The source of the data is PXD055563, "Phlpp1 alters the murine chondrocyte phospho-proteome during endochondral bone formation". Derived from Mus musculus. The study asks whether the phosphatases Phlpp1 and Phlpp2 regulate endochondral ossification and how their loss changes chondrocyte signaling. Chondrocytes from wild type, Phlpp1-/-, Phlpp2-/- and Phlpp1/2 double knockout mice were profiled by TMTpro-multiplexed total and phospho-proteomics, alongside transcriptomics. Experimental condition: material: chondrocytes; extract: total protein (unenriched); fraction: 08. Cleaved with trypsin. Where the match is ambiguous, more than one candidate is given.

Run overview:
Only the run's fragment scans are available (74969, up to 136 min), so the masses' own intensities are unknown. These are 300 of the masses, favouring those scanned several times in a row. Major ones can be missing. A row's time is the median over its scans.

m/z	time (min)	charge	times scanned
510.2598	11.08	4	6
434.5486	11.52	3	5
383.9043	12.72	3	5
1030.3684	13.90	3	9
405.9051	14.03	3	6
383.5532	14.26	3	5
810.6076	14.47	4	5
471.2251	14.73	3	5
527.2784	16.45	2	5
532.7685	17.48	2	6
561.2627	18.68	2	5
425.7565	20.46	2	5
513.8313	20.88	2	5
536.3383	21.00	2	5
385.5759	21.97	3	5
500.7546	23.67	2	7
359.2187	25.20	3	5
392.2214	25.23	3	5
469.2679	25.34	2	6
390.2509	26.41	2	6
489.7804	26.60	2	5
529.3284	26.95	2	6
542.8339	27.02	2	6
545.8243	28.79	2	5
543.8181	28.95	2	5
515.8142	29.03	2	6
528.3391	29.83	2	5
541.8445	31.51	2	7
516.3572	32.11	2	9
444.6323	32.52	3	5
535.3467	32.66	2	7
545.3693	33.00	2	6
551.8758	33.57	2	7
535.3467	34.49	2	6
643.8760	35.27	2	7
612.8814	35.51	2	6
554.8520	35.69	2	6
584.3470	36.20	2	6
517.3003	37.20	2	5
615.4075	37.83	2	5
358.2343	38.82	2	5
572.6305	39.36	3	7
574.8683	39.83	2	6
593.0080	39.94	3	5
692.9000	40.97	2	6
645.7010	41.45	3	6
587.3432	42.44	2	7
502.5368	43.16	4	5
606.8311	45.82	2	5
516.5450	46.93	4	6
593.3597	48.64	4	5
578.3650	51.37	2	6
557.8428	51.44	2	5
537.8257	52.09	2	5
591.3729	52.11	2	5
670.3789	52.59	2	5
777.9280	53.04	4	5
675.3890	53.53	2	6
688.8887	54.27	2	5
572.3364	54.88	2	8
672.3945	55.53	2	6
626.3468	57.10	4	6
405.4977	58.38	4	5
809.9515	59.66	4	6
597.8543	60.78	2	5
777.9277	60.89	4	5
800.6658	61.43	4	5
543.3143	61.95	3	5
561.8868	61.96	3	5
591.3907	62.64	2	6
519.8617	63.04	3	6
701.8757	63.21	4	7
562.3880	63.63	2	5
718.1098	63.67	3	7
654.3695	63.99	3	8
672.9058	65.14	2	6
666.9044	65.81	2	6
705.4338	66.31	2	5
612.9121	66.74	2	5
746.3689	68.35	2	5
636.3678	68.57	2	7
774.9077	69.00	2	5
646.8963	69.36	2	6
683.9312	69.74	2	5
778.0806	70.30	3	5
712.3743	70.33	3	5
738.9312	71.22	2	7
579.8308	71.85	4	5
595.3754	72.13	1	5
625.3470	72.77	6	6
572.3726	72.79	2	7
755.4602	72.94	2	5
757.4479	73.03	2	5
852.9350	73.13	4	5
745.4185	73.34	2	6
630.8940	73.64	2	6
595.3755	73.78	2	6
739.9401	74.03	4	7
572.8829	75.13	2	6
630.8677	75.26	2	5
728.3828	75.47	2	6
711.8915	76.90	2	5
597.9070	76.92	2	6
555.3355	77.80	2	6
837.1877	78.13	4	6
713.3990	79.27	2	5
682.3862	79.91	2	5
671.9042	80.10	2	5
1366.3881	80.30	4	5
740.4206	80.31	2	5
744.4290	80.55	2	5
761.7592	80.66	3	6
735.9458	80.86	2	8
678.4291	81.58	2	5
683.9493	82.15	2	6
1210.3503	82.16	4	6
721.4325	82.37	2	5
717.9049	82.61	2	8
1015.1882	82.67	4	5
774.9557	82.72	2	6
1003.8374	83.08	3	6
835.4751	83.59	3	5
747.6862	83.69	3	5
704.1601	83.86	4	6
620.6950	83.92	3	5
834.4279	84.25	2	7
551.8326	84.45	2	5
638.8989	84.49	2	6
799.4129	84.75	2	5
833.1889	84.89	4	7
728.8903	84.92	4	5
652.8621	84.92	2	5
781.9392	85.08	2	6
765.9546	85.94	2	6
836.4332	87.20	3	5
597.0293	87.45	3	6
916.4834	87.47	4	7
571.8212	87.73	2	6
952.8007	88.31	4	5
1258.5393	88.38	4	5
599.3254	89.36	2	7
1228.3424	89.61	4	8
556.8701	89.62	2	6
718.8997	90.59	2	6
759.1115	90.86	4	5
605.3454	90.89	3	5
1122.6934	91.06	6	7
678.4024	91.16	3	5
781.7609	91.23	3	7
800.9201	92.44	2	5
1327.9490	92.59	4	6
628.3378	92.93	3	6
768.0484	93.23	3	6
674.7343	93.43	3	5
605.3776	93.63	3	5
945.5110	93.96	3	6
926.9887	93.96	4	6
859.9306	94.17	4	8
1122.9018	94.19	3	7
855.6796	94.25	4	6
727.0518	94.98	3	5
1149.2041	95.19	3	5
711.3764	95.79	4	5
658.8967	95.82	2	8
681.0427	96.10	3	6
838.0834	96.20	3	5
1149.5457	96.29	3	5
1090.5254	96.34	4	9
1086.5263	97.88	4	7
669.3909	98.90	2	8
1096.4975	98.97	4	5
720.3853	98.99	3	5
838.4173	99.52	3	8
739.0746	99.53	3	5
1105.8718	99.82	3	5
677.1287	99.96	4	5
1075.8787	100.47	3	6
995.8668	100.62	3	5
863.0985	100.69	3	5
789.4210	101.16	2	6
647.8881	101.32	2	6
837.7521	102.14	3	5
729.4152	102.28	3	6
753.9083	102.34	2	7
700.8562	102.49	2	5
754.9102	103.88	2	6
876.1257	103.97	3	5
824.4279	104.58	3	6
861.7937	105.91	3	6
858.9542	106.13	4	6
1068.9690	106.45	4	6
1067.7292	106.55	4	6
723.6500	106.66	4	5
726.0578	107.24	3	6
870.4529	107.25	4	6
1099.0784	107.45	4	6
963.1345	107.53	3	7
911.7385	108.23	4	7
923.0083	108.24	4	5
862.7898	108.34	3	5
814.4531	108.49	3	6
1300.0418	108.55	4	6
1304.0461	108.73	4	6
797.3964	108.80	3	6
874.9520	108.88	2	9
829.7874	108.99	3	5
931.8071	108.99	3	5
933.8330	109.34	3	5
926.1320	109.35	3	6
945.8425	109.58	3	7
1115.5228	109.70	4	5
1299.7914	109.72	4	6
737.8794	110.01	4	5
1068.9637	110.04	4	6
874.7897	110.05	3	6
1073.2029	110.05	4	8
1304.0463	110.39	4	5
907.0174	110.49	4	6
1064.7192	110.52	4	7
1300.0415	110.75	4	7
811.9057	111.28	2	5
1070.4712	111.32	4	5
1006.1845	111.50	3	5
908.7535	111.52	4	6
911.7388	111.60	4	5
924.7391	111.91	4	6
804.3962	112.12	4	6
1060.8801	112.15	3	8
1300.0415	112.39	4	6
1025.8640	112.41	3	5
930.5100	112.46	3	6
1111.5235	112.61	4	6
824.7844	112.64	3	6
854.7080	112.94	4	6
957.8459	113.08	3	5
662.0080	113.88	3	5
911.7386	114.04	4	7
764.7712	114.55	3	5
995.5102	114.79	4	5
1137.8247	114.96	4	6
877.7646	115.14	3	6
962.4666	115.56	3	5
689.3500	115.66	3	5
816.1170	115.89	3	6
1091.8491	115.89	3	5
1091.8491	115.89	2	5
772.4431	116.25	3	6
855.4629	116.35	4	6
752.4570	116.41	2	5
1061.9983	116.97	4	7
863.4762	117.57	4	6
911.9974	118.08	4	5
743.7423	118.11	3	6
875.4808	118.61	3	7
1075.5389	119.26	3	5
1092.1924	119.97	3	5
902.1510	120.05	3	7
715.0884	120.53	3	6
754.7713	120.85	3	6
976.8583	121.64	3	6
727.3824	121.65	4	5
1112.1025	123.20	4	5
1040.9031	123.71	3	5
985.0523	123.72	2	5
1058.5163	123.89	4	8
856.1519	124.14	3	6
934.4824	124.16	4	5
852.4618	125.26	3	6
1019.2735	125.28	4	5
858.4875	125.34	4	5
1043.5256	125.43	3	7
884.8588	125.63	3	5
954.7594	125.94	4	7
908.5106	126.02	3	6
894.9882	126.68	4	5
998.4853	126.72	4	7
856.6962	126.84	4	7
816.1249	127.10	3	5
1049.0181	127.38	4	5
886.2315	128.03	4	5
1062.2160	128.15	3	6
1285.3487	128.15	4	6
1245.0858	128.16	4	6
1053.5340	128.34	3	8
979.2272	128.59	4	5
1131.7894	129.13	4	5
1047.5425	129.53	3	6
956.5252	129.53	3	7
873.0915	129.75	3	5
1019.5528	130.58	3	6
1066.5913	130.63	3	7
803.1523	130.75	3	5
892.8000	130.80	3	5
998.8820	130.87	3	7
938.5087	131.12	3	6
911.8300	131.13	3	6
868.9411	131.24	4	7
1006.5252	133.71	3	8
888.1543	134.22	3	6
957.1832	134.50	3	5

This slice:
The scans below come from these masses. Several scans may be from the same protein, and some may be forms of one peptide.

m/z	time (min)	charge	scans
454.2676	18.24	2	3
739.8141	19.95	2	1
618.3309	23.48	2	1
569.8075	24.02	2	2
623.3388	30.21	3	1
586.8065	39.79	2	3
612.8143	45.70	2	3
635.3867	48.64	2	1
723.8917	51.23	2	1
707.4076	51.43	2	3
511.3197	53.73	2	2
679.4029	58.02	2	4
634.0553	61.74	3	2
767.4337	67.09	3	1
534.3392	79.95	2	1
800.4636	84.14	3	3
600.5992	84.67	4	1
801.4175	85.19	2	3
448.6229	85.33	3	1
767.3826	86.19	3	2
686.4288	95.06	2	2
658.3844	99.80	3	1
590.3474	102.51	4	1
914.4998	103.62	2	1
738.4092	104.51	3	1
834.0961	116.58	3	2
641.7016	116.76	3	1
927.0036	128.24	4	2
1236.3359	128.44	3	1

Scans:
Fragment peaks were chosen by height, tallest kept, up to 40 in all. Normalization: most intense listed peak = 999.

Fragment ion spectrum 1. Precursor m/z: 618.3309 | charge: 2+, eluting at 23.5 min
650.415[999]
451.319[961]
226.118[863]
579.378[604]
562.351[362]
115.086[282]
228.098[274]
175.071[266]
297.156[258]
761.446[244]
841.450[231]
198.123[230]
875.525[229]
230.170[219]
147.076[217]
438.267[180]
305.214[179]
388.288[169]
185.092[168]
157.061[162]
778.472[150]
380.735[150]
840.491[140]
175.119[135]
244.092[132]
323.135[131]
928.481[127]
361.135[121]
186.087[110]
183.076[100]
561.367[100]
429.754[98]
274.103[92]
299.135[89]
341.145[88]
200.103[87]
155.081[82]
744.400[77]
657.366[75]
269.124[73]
Peak annotations:
147.076: a2
157.061: b2-H2O
175.071: b2
198.123: internal PQ-CO
200.103: internal QA
226.118: internal PQ
228.098: b3-H2O
274.103: internal SAD
297.156: internal PQA
305.214: tag ion
341.145: internal DPQ
361.135: b4
429.754: y5-NH3²⁺
438.267: y5²⁺
451.319: y1
561.367: y2-H2O
562.351: y2-NH3
579.378: y2
650.415: y3
761.446: y4-NH3
778.472: y4
875.525: y5
Best hit: SSADPQAQK(+304.21)
Confidence: firm

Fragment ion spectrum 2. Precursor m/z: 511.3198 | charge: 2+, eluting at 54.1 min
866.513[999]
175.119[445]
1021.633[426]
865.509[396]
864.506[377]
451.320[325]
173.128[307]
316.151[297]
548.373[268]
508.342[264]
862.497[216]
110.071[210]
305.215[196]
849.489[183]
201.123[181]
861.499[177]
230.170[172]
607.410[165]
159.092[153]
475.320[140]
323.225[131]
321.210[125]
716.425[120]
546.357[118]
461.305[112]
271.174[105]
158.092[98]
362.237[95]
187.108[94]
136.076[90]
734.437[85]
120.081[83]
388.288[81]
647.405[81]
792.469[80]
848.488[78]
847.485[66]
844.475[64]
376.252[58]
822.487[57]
Peak annotations:
158.092: y1-NH3
175.119: y1
271.174: y2-NH3
305.215: tag ion
362.237: b1
475.320: b2
546.357: b3
647.405: b4
716.425: b5-H2O
734.437: b5
1021.633: parent
Best hit: (+304.21)-GLATSLR
Confidence: firm

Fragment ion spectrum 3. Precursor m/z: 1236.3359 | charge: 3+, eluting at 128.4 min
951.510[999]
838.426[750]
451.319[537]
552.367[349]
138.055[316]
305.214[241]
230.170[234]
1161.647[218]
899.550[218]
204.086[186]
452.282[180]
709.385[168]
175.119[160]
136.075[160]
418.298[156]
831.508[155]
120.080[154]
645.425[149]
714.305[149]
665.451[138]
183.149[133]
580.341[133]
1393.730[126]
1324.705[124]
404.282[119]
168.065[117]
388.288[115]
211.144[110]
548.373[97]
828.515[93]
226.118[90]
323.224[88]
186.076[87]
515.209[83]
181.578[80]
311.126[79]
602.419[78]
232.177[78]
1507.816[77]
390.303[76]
Peak annotations:
120.080: F immonium
136.075: Y immonium
183.149: internal LP-CO
211.144: internal LP
305.214: tag ion
451.319: y1
452.282: b1
515.209: internal PSSNE
552.367: y2
580.341: b2
665.451: y3
709.385: b3
828.515: y4
838.426: b4
899.550: y5
951.510: b5
1161.647: b7
1324.705: b8
1393.730: b9-H2O
Best hit: (+304.21)-FQEELPLYSIPSSNEAQQVDLLAYITK(+304.21) via the M+2 peak
Confidence: good

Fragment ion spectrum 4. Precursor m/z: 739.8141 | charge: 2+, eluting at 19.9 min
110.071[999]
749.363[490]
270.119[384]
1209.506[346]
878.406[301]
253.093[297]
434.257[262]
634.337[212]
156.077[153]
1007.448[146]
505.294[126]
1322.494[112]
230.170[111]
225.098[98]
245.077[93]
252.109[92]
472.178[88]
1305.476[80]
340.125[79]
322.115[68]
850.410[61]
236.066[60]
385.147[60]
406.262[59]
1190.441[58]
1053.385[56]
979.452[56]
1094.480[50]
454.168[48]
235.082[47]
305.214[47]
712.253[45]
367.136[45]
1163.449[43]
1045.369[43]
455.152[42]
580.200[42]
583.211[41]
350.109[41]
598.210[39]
Peak annotations:
110.071: H immonium
245.077: internal ED
252.109: y2-H2O
253.093: y2-NH3
270.119: y2
305.214: tag ion
322.115: internal SDH-H2O
340.125: internal SDH
367.136: y3-H2O
385.147: y3
406.262: a1
434.257: b1
454.168: y4-H2O
455.152: y4-NH3
472.178: y4
505.294: b2
583.211: y5-H2O
634.337: b3
712.253: y6-H2O
749.363: b4
850.410: a5
878.406: b5
979.452: a6
1007.448: b6
1045.369: y9
1094.480: b7
1209.506: b8
Best hit: (+304.21)-EAEDEESDHN
Confidence: firm

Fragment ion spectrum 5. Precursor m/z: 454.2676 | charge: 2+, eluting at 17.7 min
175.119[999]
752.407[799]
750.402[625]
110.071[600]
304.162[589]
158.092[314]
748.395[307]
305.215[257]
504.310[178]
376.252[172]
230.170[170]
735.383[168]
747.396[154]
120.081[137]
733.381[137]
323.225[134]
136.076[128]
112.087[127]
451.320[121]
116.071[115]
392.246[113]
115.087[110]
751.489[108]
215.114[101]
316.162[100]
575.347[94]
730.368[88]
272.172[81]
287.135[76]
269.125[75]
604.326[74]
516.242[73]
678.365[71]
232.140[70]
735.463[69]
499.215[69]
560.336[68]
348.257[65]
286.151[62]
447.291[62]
Peak annotations:
112.087: R-NH3 immonium
158.092: y1-NH3
175.119: y1
215.114: y2-NH3
232.140: y2
287.135: internal GATG
305.215: tag ion
316.162: y3-NH3
348.257: a1
376.252: b1
447.291: b2
504.310: b3
575.347: b4
Best hit: (+304.21)-AAGATGR
Confidence: good

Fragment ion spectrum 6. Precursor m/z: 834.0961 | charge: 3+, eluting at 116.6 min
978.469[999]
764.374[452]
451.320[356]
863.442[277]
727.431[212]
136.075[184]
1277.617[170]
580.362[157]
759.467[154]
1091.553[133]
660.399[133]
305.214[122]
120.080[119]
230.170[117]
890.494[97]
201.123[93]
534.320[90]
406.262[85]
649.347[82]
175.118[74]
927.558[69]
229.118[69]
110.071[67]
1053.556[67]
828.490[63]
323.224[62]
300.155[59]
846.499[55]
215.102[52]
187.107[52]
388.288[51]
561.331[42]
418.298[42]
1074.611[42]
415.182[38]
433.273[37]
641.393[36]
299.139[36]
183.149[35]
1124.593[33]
Peak annotations:
120.080: F immonium
136.075: Y immonium
187.107: internal DV-CO
201.123: internal DI-CO
215.102: internal DV
229.118: internal DI
300.155: internal DIA
305.214: tag ion
406.262: b1
415.182: internal DIAD
451.320: y1
534.320: b2
580.362: y2
649.347: b3
727.431: y3
764.374: b4
863.442: b5
890.494: y4
978.469: b6
1053.556: y5
1091.553: b7
1124.593: y6
1277.617: b9
Best hit: (+304.21)-TQDDVDIADVAYYFEK(+304.21)
Confidence: firm

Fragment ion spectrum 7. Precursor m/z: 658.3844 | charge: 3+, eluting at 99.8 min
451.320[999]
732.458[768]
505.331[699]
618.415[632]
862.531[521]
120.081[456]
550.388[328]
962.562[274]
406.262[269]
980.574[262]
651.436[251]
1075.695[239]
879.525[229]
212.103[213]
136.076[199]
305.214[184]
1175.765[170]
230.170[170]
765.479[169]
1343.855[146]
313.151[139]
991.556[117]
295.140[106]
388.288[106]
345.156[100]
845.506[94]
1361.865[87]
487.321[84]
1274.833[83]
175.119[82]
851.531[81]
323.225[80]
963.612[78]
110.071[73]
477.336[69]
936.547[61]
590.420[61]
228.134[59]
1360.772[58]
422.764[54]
Peak annotations:
120.081: F immonium
212.103: internal PN
228.134: internal IN
295.140: internal PNT-H2O
305.214: tag ion
313.151: internal PNT
406.262: b1
422.764: y5-H2O²⁺
451.320: y1
477.336: a2
487.321: b2-H2O
505.331: b2
550.388: y2
590.420: a3
618.415: b3
651.436: y3
732.458: b4
765.479: y4
845.506: y5-NH3
851.531: a5
862.531: y5
879.525: b5
962.562: b6-H2O
980.574: b6
Best hit: (+304.21)-TVINFTMPNTVK(+304.21)
Confidence: firm

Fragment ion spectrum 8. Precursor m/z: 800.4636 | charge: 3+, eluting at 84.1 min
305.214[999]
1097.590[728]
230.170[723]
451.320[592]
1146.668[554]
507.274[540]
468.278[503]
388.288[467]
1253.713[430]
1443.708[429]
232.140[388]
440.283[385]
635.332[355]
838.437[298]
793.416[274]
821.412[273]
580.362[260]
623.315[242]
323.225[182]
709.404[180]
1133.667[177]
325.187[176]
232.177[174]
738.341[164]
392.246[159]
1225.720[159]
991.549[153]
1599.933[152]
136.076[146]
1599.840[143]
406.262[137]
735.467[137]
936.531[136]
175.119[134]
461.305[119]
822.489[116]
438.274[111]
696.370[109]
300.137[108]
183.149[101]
Peak annotations:
305.214: tag ion
325.187: internal PLN
392.246: b1
438.274: internal PLNL
451.320: y1
507.274: b2
580.362: y2
635.332: b3
709.404: y3
793.416: a4
821.412: b4
822.489: y4
936.531: y5
1146.668: y7
1225.720: a5
1253.713: b5
Best hit: (+304.21)-SDQWK(+304.21)PLNLEEK(+304.21)
Confidence: firm

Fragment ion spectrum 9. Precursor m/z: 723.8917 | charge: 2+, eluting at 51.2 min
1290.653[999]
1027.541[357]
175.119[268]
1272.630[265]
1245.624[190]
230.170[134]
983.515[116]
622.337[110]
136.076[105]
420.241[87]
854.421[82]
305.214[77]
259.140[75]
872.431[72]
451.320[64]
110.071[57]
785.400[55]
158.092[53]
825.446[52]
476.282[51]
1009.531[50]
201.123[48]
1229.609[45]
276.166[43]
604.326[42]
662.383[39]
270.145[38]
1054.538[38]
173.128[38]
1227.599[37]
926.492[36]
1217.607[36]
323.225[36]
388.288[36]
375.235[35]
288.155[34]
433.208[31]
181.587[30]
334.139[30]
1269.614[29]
Peak annotations:
136.076: Y immonium
158.092: y1-NH3
173.128: internal VT-CO
175.119: y1
201.123: internal VT
259.140: y2-NH3
270.145: internal SVT-H2O
276.166: y2
288.155: internal SVT
305.214: tag ion
375.235: y3
420.241: b1
476.282: y4
604.326: b3-H2O
622.337: b3
662.383: y6
785.400: b4
825.446: y7
854.421: b5-H2O
872.431: b5
926.492: y8
1009.531: y9-H2O
1027.541: y9
1054.538: b7-H2O
Best hit: (+304.21)-DTTYSVTVTR
Confidence: firm

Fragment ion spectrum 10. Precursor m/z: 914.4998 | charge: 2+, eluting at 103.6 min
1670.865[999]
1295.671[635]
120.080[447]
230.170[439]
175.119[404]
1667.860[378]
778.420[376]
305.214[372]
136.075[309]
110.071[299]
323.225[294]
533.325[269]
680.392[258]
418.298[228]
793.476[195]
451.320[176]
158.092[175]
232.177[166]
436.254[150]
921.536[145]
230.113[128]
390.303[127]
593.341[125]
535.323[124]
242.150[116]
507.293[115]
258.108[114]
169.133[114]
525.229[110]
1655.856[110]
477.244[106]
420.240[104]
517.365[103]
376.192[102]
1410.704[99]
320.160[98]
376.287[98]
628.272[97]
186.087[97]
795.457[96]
Peak annotations:
120.080: F immonium
136.075: Y immonium
158.092: y1-NH3
175.119: y1
186.087: internal AN
230.113: internal QE-CO
242.150: internal IQ
258.108: internal QE
305.214: tag ion
320.160: internal VYG
390.303: a1
418.298: b1
477.244: y4-NH3
533.325: b2
593.341: y5
680.392: b3
778.420: y7
793.476: b4
921.536: b5
1295.671: y11
1410.704: y12
Best hit: (+304.21)-LDFIQEANVYGVR
Confidence: firm

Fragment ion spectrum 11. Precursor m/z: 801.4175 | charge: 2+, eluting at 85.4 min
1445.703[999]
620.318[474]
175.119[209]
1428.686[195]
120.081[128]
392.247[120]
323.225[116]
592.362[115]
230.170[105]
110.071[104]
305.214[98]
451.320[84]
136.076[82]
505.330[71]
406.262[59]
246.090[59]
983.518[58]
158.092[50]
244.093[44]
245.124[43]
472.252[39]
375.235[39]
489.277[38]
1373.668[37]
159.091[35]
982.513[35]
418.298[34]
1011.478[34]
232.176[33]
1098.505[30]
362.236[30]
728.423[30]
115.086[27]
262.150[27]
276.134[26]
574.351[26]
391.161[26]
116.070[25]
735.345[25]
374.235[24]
Peak annotations:
120.081: F immonium
158.092: y1-NH3
175.119: y1
245.124: y2-NH3
262.150: y2
305.214: tag ion
375.235: y3
391.161: internal FQD
392.247: b1
472.252: y4-NH3
489.277: y4
505.330: b2
574.351: b3-H2O
592.362: b3
620.318: y5
735.345: y6
982.513: b6
Best hit: (+304.21)-SLSFQDMNLSR
Confidence: firm

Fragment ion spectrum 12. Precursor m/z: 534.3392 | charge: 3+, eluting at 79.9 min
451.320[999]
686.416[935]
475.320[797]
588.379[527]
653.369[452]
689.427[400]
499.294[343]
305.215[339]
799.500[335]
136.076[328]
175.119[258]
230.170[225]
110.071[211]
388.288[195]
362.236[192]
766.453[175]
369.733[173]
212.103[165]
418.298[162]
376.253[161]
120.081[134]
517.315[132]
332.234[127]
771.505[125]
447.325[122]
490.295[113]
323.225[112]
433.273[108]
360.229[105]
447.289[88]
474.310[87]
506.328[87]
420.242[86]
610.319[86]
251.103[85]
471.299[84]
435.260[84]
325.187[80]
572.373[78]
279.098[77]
Peak annotations:
110.071: H immonium
212.103: internal PN
305.215: tag ion
325.187: internal LPN
362.236: b1
447.325: a2
451.320: y1
475.320: b2
572.373: b3
588.379: y2
686.416: b4
689.427: y3
771.505: a5
799.500: b5
Best hit: (+304.21)-GLPNLITHK(+304.21)
Confidence: firm

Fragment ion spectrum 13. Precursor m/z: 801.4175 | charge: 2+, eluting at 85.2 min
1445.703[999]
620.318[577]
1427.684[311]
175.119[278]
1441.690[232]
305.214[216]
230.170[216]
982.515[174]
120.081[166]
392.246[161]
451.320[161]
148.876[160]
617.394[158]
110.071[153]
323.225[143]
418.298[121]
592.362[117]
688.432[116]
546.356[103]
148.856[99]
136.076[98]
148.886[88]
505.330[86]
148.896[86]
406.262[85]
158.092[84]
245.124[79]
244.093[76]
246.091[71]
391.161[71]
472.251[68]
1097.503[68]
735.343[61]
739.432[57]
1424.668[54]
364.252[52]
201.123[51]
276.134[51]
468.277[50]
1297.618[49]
The same precursor as scan 11 and at about the same time. The peaks in common include scan 11's b1, b2, b3, b6, y1, y5 and y6.
Peak annotations:
120.081: F immonium
158.092: y1-NH3
175.119: y1
245.124: y2-NH3
305.214: tag ion
364.252: a1
391.161: internal FQD
392.246: b1
472.251: y4-NH3
505.330: b2
592.362: b3
620.318: y5
735.343: y6
739.432: b4
982.515: b6
1097.503: y9
Best hit: (+304.21)-SLSFQDMNLSR
Confidence: firm

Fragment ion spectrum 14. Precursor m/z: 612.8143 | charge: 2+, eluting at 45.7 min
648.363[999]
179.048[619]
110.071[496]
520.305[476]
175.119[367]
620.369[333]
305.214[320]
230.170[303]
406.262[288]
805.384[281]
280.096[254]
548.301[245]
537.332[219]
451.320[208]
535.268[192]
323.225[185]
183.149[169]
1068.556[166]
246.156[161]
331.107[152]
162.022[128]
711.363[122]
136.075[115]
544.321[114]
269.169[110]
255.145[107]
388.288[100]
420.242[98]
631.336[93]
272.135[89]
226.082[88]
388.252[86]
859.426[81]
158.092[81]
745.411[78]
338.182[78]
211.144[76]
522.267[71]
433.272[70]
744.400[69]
Peak annotations:
179.048: y1
280.096: y2
305.214: tag ion
406.262: b1
520.305: b2
620.369: a3
631.336: b3-NH3
648.363: b3
745.411: b4
Best hit: (+304.21)-TNQPLSTC(+57.02)
Confidence: firm

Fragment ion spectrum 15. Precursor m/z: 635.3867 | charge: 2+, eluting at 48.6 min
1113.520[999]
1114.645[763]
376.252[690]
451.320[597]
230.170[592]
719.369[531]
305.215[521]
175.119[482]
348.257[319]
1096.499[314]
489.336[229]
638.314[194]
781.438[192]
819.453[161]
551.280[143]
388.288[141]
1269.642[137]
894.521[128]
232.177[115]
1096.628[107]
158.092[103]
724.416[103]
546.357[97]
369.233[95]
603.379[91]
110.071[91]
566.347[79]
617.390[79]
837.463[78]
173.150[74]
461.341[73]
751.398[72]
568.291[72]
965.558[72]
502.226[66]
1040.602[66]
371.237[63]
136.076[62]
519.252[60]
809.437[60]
Peak annotations:
305.215: tag ion
348.257: a1
376.252: b1
451.320: y1
461.341: a2
489.336: b2
546.357: b3
566.347: y2
603.379: b4
724.416: y4
781.438: y5
819.453: b6
894.521: y6
Best hit: (+304.21)-ALGGTDK(+304.21)
Confidence: firm

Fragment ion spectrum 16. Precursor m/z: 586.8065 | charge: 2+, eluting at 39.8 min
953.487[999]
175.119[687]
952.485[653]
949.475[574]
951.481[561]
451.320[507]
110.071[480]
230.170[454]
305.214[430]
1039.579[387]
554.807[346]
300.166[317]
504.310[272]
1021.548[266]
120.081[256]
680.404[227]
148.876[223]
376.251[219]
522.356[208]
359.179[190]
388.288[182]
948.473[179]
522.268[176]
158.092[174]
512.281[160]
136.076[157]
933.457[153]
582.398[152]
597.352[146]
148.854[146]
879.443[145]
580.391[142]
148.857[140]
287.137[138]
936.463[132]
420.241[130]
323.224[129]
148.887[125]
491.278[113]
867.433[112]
Peak annotations:
120.081: F immonium
158.092: y1-NH3
175.119: y1
287.137: y2-NH3
305.214: tag ion
376.251: b1
504.310: b2
522.268: y4
554.807: parent-CH4SO²⁺
Best hit: (+304.21)-AQM(+15.99)FAER
Confidence: good

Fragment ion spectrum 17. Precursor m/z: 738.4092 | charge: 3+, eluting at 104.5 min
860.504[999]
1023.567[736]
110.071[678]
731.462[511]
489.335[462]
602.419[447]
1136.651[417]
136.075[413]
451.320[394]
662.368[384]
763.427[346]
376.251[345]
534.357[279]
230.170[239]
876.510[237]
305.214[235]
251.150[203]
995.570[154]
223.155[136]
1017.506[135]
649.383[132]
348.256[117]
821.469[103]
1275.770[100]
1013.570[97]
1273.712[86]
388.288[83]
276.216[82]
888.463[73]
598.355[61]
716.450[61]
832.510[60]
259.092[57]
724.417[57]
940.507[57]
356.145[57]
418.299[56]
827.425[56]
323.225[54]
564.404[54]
Peak annotations:
110.071: H immonium
136.075: Y immonium
223.155: internal LH-CO
251.150: internal LH
259.092: internal EE
305.214: tag ion
348.256: a1
376.251: b1
451.320: y1
489.335: b2
534.357: y2-CH4SO
598.355: y2
602.419: b3
649.383: y3-CH4SO
731.462: b4
763.427: y4-CH4SO
827.425: y4
832.510: a5
860.504: b5
876.510: y5-CH4SO
940.507: y5
995.570: a6
1013.570: y6-CH4SO
1023.567: b6
1136.651: b7
1273.712: b8
Best hit: (+304.21)-AIIEEYLHLNDM(+15.99)K(+304.21)
Confidence: firm

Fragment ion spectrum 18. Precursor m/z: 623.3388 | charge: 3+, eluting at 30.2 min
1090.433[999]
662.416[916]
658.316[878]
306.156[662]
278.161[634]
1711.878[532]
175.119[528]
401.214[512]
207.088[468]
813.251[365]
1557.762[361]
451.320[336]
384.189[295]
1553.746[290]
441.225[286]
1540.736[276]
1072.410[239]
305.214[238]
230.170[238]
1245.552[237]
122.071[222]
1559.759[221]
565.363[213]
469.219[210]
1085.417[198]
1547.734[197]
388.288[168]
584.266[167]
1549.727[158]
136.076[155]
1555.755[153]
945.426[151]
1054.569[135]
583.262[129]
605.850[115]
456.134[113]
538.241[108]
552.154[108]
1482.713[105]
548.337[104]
Peak annotations:
175.119: y1
305.214: tag ion
384.189: y3-NH3
401.214: y3
548.337: b5²⁺
605.850: b6²⁺
658.316: y5
945.426: y8
Best hit: (+304.21)-GK(+304.21)ETADQEPER
Confidence: firm

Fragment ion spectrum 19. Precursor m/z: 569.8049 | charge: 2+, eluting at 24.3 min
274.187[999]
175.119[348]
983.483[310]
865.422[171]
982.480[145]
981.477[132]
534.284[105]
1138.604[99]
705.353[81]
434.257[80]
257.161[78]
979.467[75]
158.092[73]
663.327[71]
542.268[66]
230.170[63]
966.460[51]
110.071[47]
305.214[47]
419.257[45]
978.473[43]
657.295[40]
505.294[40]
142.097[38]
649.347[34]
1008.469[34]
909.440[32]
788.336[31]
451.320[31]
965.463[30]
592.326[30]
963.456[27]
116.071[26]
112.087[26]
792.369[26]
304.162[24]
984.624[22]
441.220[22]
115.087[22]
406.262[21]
Peak annotations:
112.087: R-NH3 immonium
158.092: y1-NH3
175.119: y1
257.161: y2-NH3
274.187: y2
305.214: tag ion
406.262: a1
434.257: b1
505.294: b2
592.326: b3
649.347: b4
705.353: y7
865.422: b6
1138.604: parent
Best hit: (+304.21)-EASGTDVR
Confidence: firm

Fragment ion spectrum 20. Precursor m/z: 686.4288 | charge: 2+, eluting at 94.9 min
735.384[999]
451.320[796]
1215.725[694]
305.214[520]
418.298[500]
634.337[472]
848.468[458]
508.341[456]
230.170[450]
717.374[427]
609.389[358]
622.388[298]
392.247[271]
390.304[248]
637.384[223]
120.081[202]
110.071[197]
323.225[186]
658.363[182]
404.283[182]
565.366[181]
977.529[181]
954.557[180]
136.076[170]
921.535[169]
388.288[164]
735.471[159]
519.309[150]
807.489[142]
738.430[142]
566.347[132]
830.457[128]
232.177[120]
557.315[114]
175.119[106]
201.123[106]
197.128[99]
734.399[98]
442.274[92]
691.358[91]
Peak annotations:
120.081: F immonium
305.214: tag ion
390.304: a1
418.298: b1
451.320: y1
565.366: b2
566.347: y2
622.388: b3
637.384: y3
735.471: b4
807.489: y5
921.535: b6
954.557: y6
Best hit: (+304.21)-LFGIADK(+304.21)
Confidence: firm

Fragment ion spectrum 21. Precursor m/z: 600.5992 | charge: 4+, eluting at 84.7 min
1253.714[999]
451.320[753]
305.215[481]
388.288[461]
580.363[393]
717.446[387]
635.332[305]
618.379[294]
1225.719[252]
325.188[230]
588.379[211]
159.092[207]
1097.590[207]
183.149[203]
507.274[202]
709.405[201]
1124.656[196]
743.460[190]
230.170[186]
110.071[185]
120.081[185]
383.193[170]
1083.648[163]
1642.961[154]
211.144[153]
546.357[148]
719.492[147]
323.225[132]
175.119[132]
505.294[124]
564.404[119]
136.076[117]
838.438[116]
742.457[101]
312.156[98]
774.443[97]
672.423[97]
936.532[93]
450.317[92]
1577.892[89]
Same neutral mass as scan 8, in a different charge state. The peaks in common include scan 8's b2, b3, b5, y1, y2, y3 and y5.
Peak annotations:
159.092: W immonium
305.215: tag ion
325.188: internal PLN
451.320: y1
507.274: b2
580.363: y2
635.332: b3
709.405: y3
936.532: y5
1225.719: a5
1253.714: b5
1577.892: b8
Best hit: (+304.21)-SDQWK(+304.21)PLNLEEK(+304.21)
Confidence: firm

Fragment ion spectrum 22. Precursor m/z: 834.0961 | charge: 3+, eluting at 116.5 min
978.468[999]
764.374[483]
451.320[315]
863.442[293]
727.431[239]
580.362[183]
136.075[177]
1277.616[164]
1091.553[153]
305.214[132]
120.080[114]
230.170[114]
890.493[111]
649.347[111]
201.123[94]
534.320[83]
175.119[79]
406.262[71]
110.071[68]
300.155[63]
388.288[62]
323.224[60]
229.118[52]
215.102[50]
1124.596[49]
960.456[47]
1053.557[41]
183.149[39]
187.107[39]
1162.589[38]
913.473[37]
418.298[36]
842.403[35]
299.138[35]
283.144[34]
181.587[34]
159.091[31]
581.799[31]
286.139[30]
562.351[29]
The same precursor as scan 6 and at about the same time. Shared peaks include scan 6's b7, b9, y1, y2, y3, y4, y5 and y6.
Peak annotations:
120.080: F immonium
136.075: Y immonium
187.107: internal DV-CO
201.123: internal DI-CO
215.102: internal DV
229.118: internal DI
286.139: internal ADV
300.155: internal DIA
305.214: tag ion
406.262: b1
451.320: y1
534.320: b2
562.351: y2-H2O
580.362: y2
649.347: b3
727.431: y3
764.374: b4
863.442: b5
890.493: y4
960.456: b6-H2O
978.468: b6
1053.557: y5
1091.553: b7
1124.596: y6
1162.589: b8
1277.616: b9
Best hit: (+304.21)-TQDDVDIADVAYYFEK(+304.21)
Confidence: firm

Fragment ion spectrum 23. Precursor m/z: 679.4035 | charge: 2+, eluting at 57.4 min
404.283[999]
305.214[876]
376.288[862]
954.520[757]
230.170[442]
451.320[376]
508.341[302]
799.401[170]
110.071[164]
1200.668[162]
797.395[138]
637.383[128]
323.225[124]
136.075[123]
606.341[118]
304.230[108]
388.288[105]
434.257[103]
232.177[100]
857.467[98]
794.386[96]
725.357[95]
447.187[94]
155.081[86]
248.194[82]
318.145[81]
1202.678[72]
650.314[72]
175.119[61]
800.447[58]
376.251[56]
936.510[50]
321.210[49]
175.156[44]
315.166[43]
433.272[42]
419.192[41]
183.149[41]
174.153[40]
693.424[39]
Peak annotations:
136.075: Y immonium
155.081: internal PG
305.214: tag ion
318.145: internal PGY
376.288: a1
404.283: b1
447.187: internal PGYE
451.320: y1
508.341: y2
637.383: y3
800.447: y4
857.467: y5
936.510: y6-H2O
954.520: y6
Best hit: (+304.21)-VPGYEGK(+304.21)
Confidence: firm

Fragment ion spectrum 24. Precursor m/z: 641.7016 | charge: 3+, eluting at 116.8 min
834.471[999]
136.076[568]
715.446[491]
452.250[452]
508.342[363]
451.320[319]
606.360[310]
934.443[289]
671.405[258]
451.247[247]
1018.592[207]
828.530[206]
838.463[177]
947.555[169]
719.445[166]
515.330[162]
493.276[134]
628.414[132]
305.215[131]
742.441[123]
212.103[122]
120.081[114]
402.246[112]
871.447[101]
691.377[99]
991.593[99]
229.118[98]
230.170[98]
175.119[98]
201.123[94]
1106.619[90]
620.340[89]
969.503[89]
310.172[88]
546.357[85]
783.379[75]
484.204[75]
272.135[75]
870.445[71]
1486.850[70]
Peak annotations:
136.076: Y immonium
201.123: internal LD-CO
229.118: internal LD
305.215: tag ion
451.320: y1
493.276: b2
508.342: y2
606.360: b3
671.405: y3
719.445: b4
742.441: y4
834.471: b5
947.555: b6
1018.592: b7
Best hit: (+304.21)-GMLLDLAYAYGK(+304.21)
Confidence: firm

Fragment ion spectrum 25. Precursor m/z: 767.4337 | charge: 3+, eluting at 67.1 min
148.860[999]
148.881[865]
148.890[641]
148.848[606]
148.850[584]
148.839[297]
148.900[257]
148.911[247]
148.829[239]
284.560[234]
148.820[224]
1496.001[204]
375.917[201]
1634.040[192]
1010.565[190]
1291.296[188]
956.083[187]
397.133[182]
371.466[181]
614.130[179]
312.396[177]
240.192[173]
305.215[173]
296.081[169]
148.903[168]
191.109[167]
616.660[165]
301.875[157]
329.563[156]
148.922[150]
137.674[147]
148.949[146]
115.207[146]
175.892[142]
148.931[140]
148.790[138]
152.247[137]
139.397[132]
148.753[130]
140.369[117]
Peak annotations: no assignments
Best hit: no confident match

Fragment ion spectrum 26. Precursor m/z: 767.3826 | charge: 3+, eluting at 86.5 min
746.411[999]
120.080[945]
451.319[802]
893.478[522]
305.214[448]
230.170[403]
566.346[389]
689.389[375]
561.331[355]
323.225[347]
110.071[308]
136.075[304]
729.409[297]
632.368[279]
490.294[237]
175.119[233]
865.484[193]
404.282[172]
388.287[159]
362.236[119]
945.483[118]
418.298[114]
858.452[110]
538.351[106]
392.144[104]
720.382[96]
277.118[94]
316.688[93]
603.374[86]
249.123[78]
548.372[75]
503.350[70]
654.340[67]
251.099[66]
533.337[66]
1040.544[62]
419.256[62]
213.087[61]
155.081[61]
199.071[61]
Peak annotations:
120.080: F immonium
136.075: Y immonium
249.123: internal FE-CO
277.118: internal FE
305.214: tag ion
362.236: b1
392.144: internal FED
451.319: y1
490.294: b2
533.337: a3
561.331: b3
566.346: y2
632.368: b4
689.389: b5
729.409: y3
746.411: b6
858.452: y4
865.484: a7
893.478: b7
945.483: y5
1040.544: b8
Best hit: (+304.21)-GQAAGGFFEDASEYDK(+304.21)
Confidence: firm

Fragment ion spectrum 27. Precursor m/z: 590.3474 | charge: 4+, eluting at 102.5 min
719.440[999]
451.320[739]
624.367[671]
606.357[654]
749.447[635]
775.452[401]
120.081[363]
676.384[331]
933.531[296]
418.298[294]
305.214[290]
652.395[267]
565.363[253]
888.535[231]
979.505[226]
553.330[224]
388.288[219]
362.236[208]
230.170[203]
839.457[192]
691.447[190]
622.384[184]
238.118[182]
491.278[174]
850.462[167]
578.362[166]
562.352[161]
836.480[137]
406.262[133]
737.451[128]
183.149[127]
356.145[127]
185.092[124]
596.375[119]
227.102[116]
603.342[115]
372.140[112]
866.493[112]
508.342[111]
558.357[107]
Peak annotations:
120.081: F immonium
185.092: internal PS
305.214: tag ion
362.236: b1
451.320: y1
565.363: y2
578.362: a3
606.357: b3
652.395: y3
691.447: a4
719.440: b4
749.447: y4
836.480: y5
933.531: y6
Best hit: (+304.21)-GPFLPASAVAPIPSPSNK(+304.21)
Confidence: firm

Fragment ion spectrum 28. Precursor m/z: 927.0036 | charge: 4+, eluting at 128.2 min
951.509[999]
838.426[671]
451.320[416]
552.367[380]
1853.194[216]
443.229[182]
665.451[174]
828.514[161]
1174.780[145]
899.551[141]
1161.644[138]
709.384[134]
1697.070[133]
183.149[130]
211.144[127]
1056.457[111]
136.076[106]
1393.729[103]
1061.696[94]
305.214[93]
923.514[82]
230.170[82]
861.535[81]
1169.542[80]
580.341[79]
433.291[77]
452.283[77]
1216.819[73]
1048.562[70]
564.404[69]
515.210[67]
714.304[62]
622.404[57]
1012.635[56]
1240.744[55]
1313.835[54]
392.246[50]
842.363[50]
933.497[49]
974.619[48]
Peak annotations:
136.076: Y immonium
183.149: internal LP-CO
211.144: internal LP
305.214: tag ion
451.320: y1
452.283: b1
515.210: internal PSSNE
552.367: y2
580.341: b2
665.451: y3
709.384: b3
828.514: y4
838.426: b4
899.551: y5
923.514: a5
933.497: b5-H2O
951.509: b5
1012.635: y6
1048.562: b6
1161.644: b7
1240.744: y8
1393.729: b9-H2O
Best hit: (+304.21)-FQEELPLYSIPSSNEAQQVDLLAYITK(+304.21)
Confidence: firm

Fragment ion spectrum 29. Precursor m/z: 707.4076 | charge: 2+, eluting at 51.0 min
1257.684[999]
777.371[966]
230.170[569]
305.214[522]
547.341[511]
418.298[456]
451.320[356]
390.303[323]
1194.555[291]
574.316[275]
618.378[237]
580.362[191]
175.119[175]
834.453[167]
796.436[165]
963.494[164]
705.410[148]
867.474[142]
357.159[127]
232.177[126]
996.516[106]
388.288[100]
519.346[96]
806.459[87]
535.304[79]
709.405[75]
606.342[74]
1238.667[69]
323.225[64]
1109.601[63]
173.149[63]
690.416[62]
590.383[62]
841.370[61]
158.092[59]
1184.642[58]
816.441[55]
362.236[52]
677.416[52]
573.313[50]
Peak annotations:
305.214: tag ion
390.303: a1
418.298: b1
451.320: y1
519.346: a2
547.341: b2
580.362: y2
590.383: a3
618.378: b3
677.416: a4
705.410: b4
709.405: y3
796.436: y4
806.459: a5
816.441: b5-H2O
834.453: b5
867.474: y5
963.494: b6
996.516: y6
Best hit: (+304.21)-LEASEEK(+304.21)
Confidence: firm

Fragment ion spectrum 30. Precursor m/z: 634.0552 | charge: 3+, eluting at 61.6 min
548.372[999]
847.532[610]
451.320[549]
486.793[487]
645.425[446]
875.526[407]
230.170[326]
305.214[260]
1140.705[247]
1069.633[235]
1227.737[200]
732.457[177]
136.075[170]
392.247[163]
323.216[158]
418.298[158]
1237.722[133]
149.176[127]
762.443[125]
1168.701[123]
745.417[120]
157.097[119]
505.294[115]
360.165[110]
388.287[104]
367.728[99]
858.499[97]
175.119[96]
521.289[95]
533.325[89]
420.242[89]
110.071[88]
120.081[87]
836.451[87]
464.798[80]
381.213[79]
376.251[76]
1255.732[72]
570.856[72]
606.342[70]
Peak annotations:
305.214: tag ion
323.216: y3²⁺
381.213: internal PPVS
451.320: y1
486.793: b6²⁺
548.372: y2
645.425: y3
732.457: y4
745.417: b4-NH3
762.443: b4
847.532: a5
858.499: b5-NH3
875.526: b5
1069.633: b7
1140.705: a8
1168.701: b8
1227.737: a9
1237.722: b9-H2O
1255.732: b9
Best hit: (+304.21)-REATLPPVSPPK(+304.21)
Confidence: firm

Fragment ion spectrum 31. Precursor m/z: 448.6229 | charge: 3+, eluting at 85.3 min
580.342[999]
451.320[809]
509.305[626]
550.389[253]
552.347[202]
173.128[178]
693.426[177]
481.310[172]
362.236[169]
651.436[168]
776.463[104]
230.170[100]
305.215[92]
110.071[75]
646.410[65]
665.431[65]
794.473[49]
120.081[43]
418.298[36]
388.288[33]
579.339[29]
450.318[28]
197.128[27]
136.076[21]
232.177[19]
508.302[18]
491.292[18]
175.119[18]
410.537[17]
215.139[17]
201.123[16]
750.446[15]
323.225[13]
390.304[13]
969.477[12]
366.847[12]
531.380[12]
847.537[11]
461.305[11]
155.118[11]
Peak annotations:
120.081: F immonium
173.128: internal TV-CO
197.128: internal IT-H2O
201.123: internal TV
215.139: internal IT
305.215: tag ion
362.236: b1
451.320: y1
481.310: a2
491.292: b2-H2O
509.305: b2
550.389: y2
552.347: a3
580.342: b3
651.436: y3
665.431: a4
693.426: b4
776.463: b5-H2O
794.473: b5
Best hit: (+304.21)-GFAITVK(+304.21)
Confidence: firm

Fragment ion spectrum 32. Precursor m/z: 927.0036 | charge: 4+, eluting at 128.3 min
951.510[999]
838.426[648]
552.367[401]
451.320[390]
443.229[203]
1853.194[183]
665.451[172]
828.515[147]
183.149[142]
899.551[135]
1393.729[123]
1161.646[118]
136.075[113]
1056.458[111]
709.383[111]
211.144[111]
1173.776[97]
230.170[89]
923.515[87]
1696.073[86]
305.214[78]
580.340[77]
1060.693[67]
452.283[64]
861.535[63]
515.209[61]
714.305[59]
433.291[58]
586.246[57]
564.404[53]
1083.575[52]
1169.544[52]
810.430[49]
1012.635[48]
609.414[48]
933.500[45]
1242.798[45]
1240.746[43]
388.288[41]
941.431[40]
The same precursor as scan 28 and at about the same time. Shared peaks include scan 28's b7, y1, y2, y3, y4, y5, y6 and y8.
Peak annotations:
136.075: Y immonium
183.149: internal LP-CO
211.144: internal LP
305.214: tag ion
451.320: y1
452.283: b1
515.209: internal PSSNE
552.367: y2
580.340: b2
586.246: internal PSSNEA
665.451: y3
709.383: b3
810.430: a4
828.515: y4
838.426: b4
899.551: y5
923.515: a5
933.500: b5-H2O
951.510: b5
1012.635: y6
1161.646: b7
1240.746: y8
1393.729: b9-H2O
Best hit: (+304.21)-FQEELPLYSIPSSNEAQQVDLLAYITK(+304.21)
Confidence: firm

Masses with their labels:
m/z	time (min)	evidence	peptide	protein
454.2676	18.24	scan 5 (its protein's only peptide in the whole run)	(+304.21)-AAGATGR	Ercc6 (rests on one peptide)
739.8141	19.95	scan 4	(+304.21)-EAEDEESDHN	Eif4g1
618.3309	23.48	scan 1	SSADPQAQK(+304.21)	Hspa14
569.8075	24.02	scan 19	(+304.21)-EASGTDVR	Spart
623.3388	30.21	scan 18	(+304.21)-GK(+304.21)ETADQEPER	Ddx27
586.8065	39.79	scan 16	(+304.21)-AQM(+15.99)FAER	Ddx27
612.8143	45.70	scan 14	(+304.21)-TNQPLSTC(+57.02)	Hars1
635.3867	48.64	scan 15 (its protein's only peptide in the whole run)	(+304.21)-ALGGTDK(+304.21)	Erf (rests on one peptide)
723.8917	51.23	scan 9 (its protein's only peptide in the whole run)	(+304.21)-DTTYSVTVTR	Nemp1 (rests on one peptide)
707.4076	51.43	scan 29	(+304.21)-LEASEEK(+304.21)	Hars1
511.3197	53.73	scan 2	(+304.21)-GLATSLR	Spart
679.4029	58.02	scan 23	(+304.21)-VPGYEGK(+304.21)	Slc27a6
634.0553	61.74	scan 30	(+304.21)-REATLPPVSPPK(+304.21)	Eif4g1
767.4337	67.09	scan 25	no label	-
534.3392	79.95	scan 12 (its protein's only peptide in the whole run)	(+304.21)-GLPNLITHK(+304.21)	Znf800 (rests on one peptide)
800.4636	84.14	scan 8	(+304.21)-SDQWK(+304.21)PLNLEEK(+304.21)	Eif4g1
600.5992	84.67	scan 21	(+304.21)-SDQWK(+304.21)PLNLEEK(+304.21)	Eif4g1
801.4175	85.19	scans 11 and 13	(+304.21)-SLSFQDMNLSR	Ddx27
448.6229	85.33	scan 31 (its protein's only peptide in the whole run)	(+304.21)-GFAITVK(+304.21)	Agpat4 (rests on one peptide)
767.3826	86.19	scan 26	(+304.21)-GQAAGGFFEDASEYDK(+304.21)	Ddx27
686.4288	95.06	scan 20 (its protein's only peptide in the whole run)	(+304.21)-LFGIADK(+304.21)	Hars2 (rests on one peptide)
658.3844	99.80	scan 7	(+304.21)-TVINFTMPNTVK(+304.21)	Ddx27
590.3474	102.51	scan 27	(+304.21)-GPFLPASAVAPIPSPSNK(+304.21)	Tbrg4
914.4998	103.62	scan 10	(+304.21)-LDFIQEANVYGVR	Slc27a6
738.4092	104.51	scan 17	(+304.21)-AIIEEYLHLNDM(+15.99)K(+304.21)	Eif4g1
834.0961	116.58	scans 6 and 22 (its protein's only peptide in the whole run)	(+304.21)-TQDDVDIADVAYYFEK(+304.21)	Epcam (rests on one peptide)
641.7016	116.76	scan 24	(+304.21)-GMLLDLAYAYGK(+304.21)	Tbrg4
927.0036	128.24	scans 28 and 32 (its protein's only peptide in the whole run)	(+304.21)-FQEELPLYSIPSSNEAQQVDLLAYITK(+304.21)	Uevld (rests on one peptide)
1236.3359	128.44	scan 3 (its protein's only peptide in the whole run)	(+304.21)-FQEELPLYSIPSSNEAQQVDLLAYITK(+304.21) via the M+2 peak	Uevld (rests on one peptide)

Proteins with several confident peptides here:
- Scans 2 and 19: 2 peptides of Spartin (Spart, Q8R1X6). These scans cover residues 98-104 and 361-368 of its 671 residues.
- Scans 4, 8, 17, 21 and 30: 4 peptides of Eukaryotic translation initiation factor 4 gamma 1 (Eif4g1, Q6NZJ6). These scans cover residues 602-613, 1223-1234, 1248-1260 and 1591-1600 of its 1600 residues.
- Scans 7, 11, 13, 16, 18 and 26: 5 peptides of Probable ATP-dependent RNA helicase DDX27 (Ddx27, Q921N6). These scans cover residues 167-193, 500-511, 606-616 and 673-679 of its 760 residues.
- Scans 10 and 23: 2 peptides of Long-chain fatty acid transport protein 6 (Slc27a6, E9Q9W4). These scans cover residues 503-522 of its 619 residues.
- Scans 14 and 29: 2 peptides of Histidine--tRNA ligase, cytoplasmic (Hars1, Q61035). These scans cover residues 397-403 and 502-509 of its 509 residues.
- Scans 24 and 27: 2 peptides of FAST kinase domain-containing protein 4 (Tbrg4, Q91YM4). These scans cover residues 291-302 and 469-486 of its 630 residues.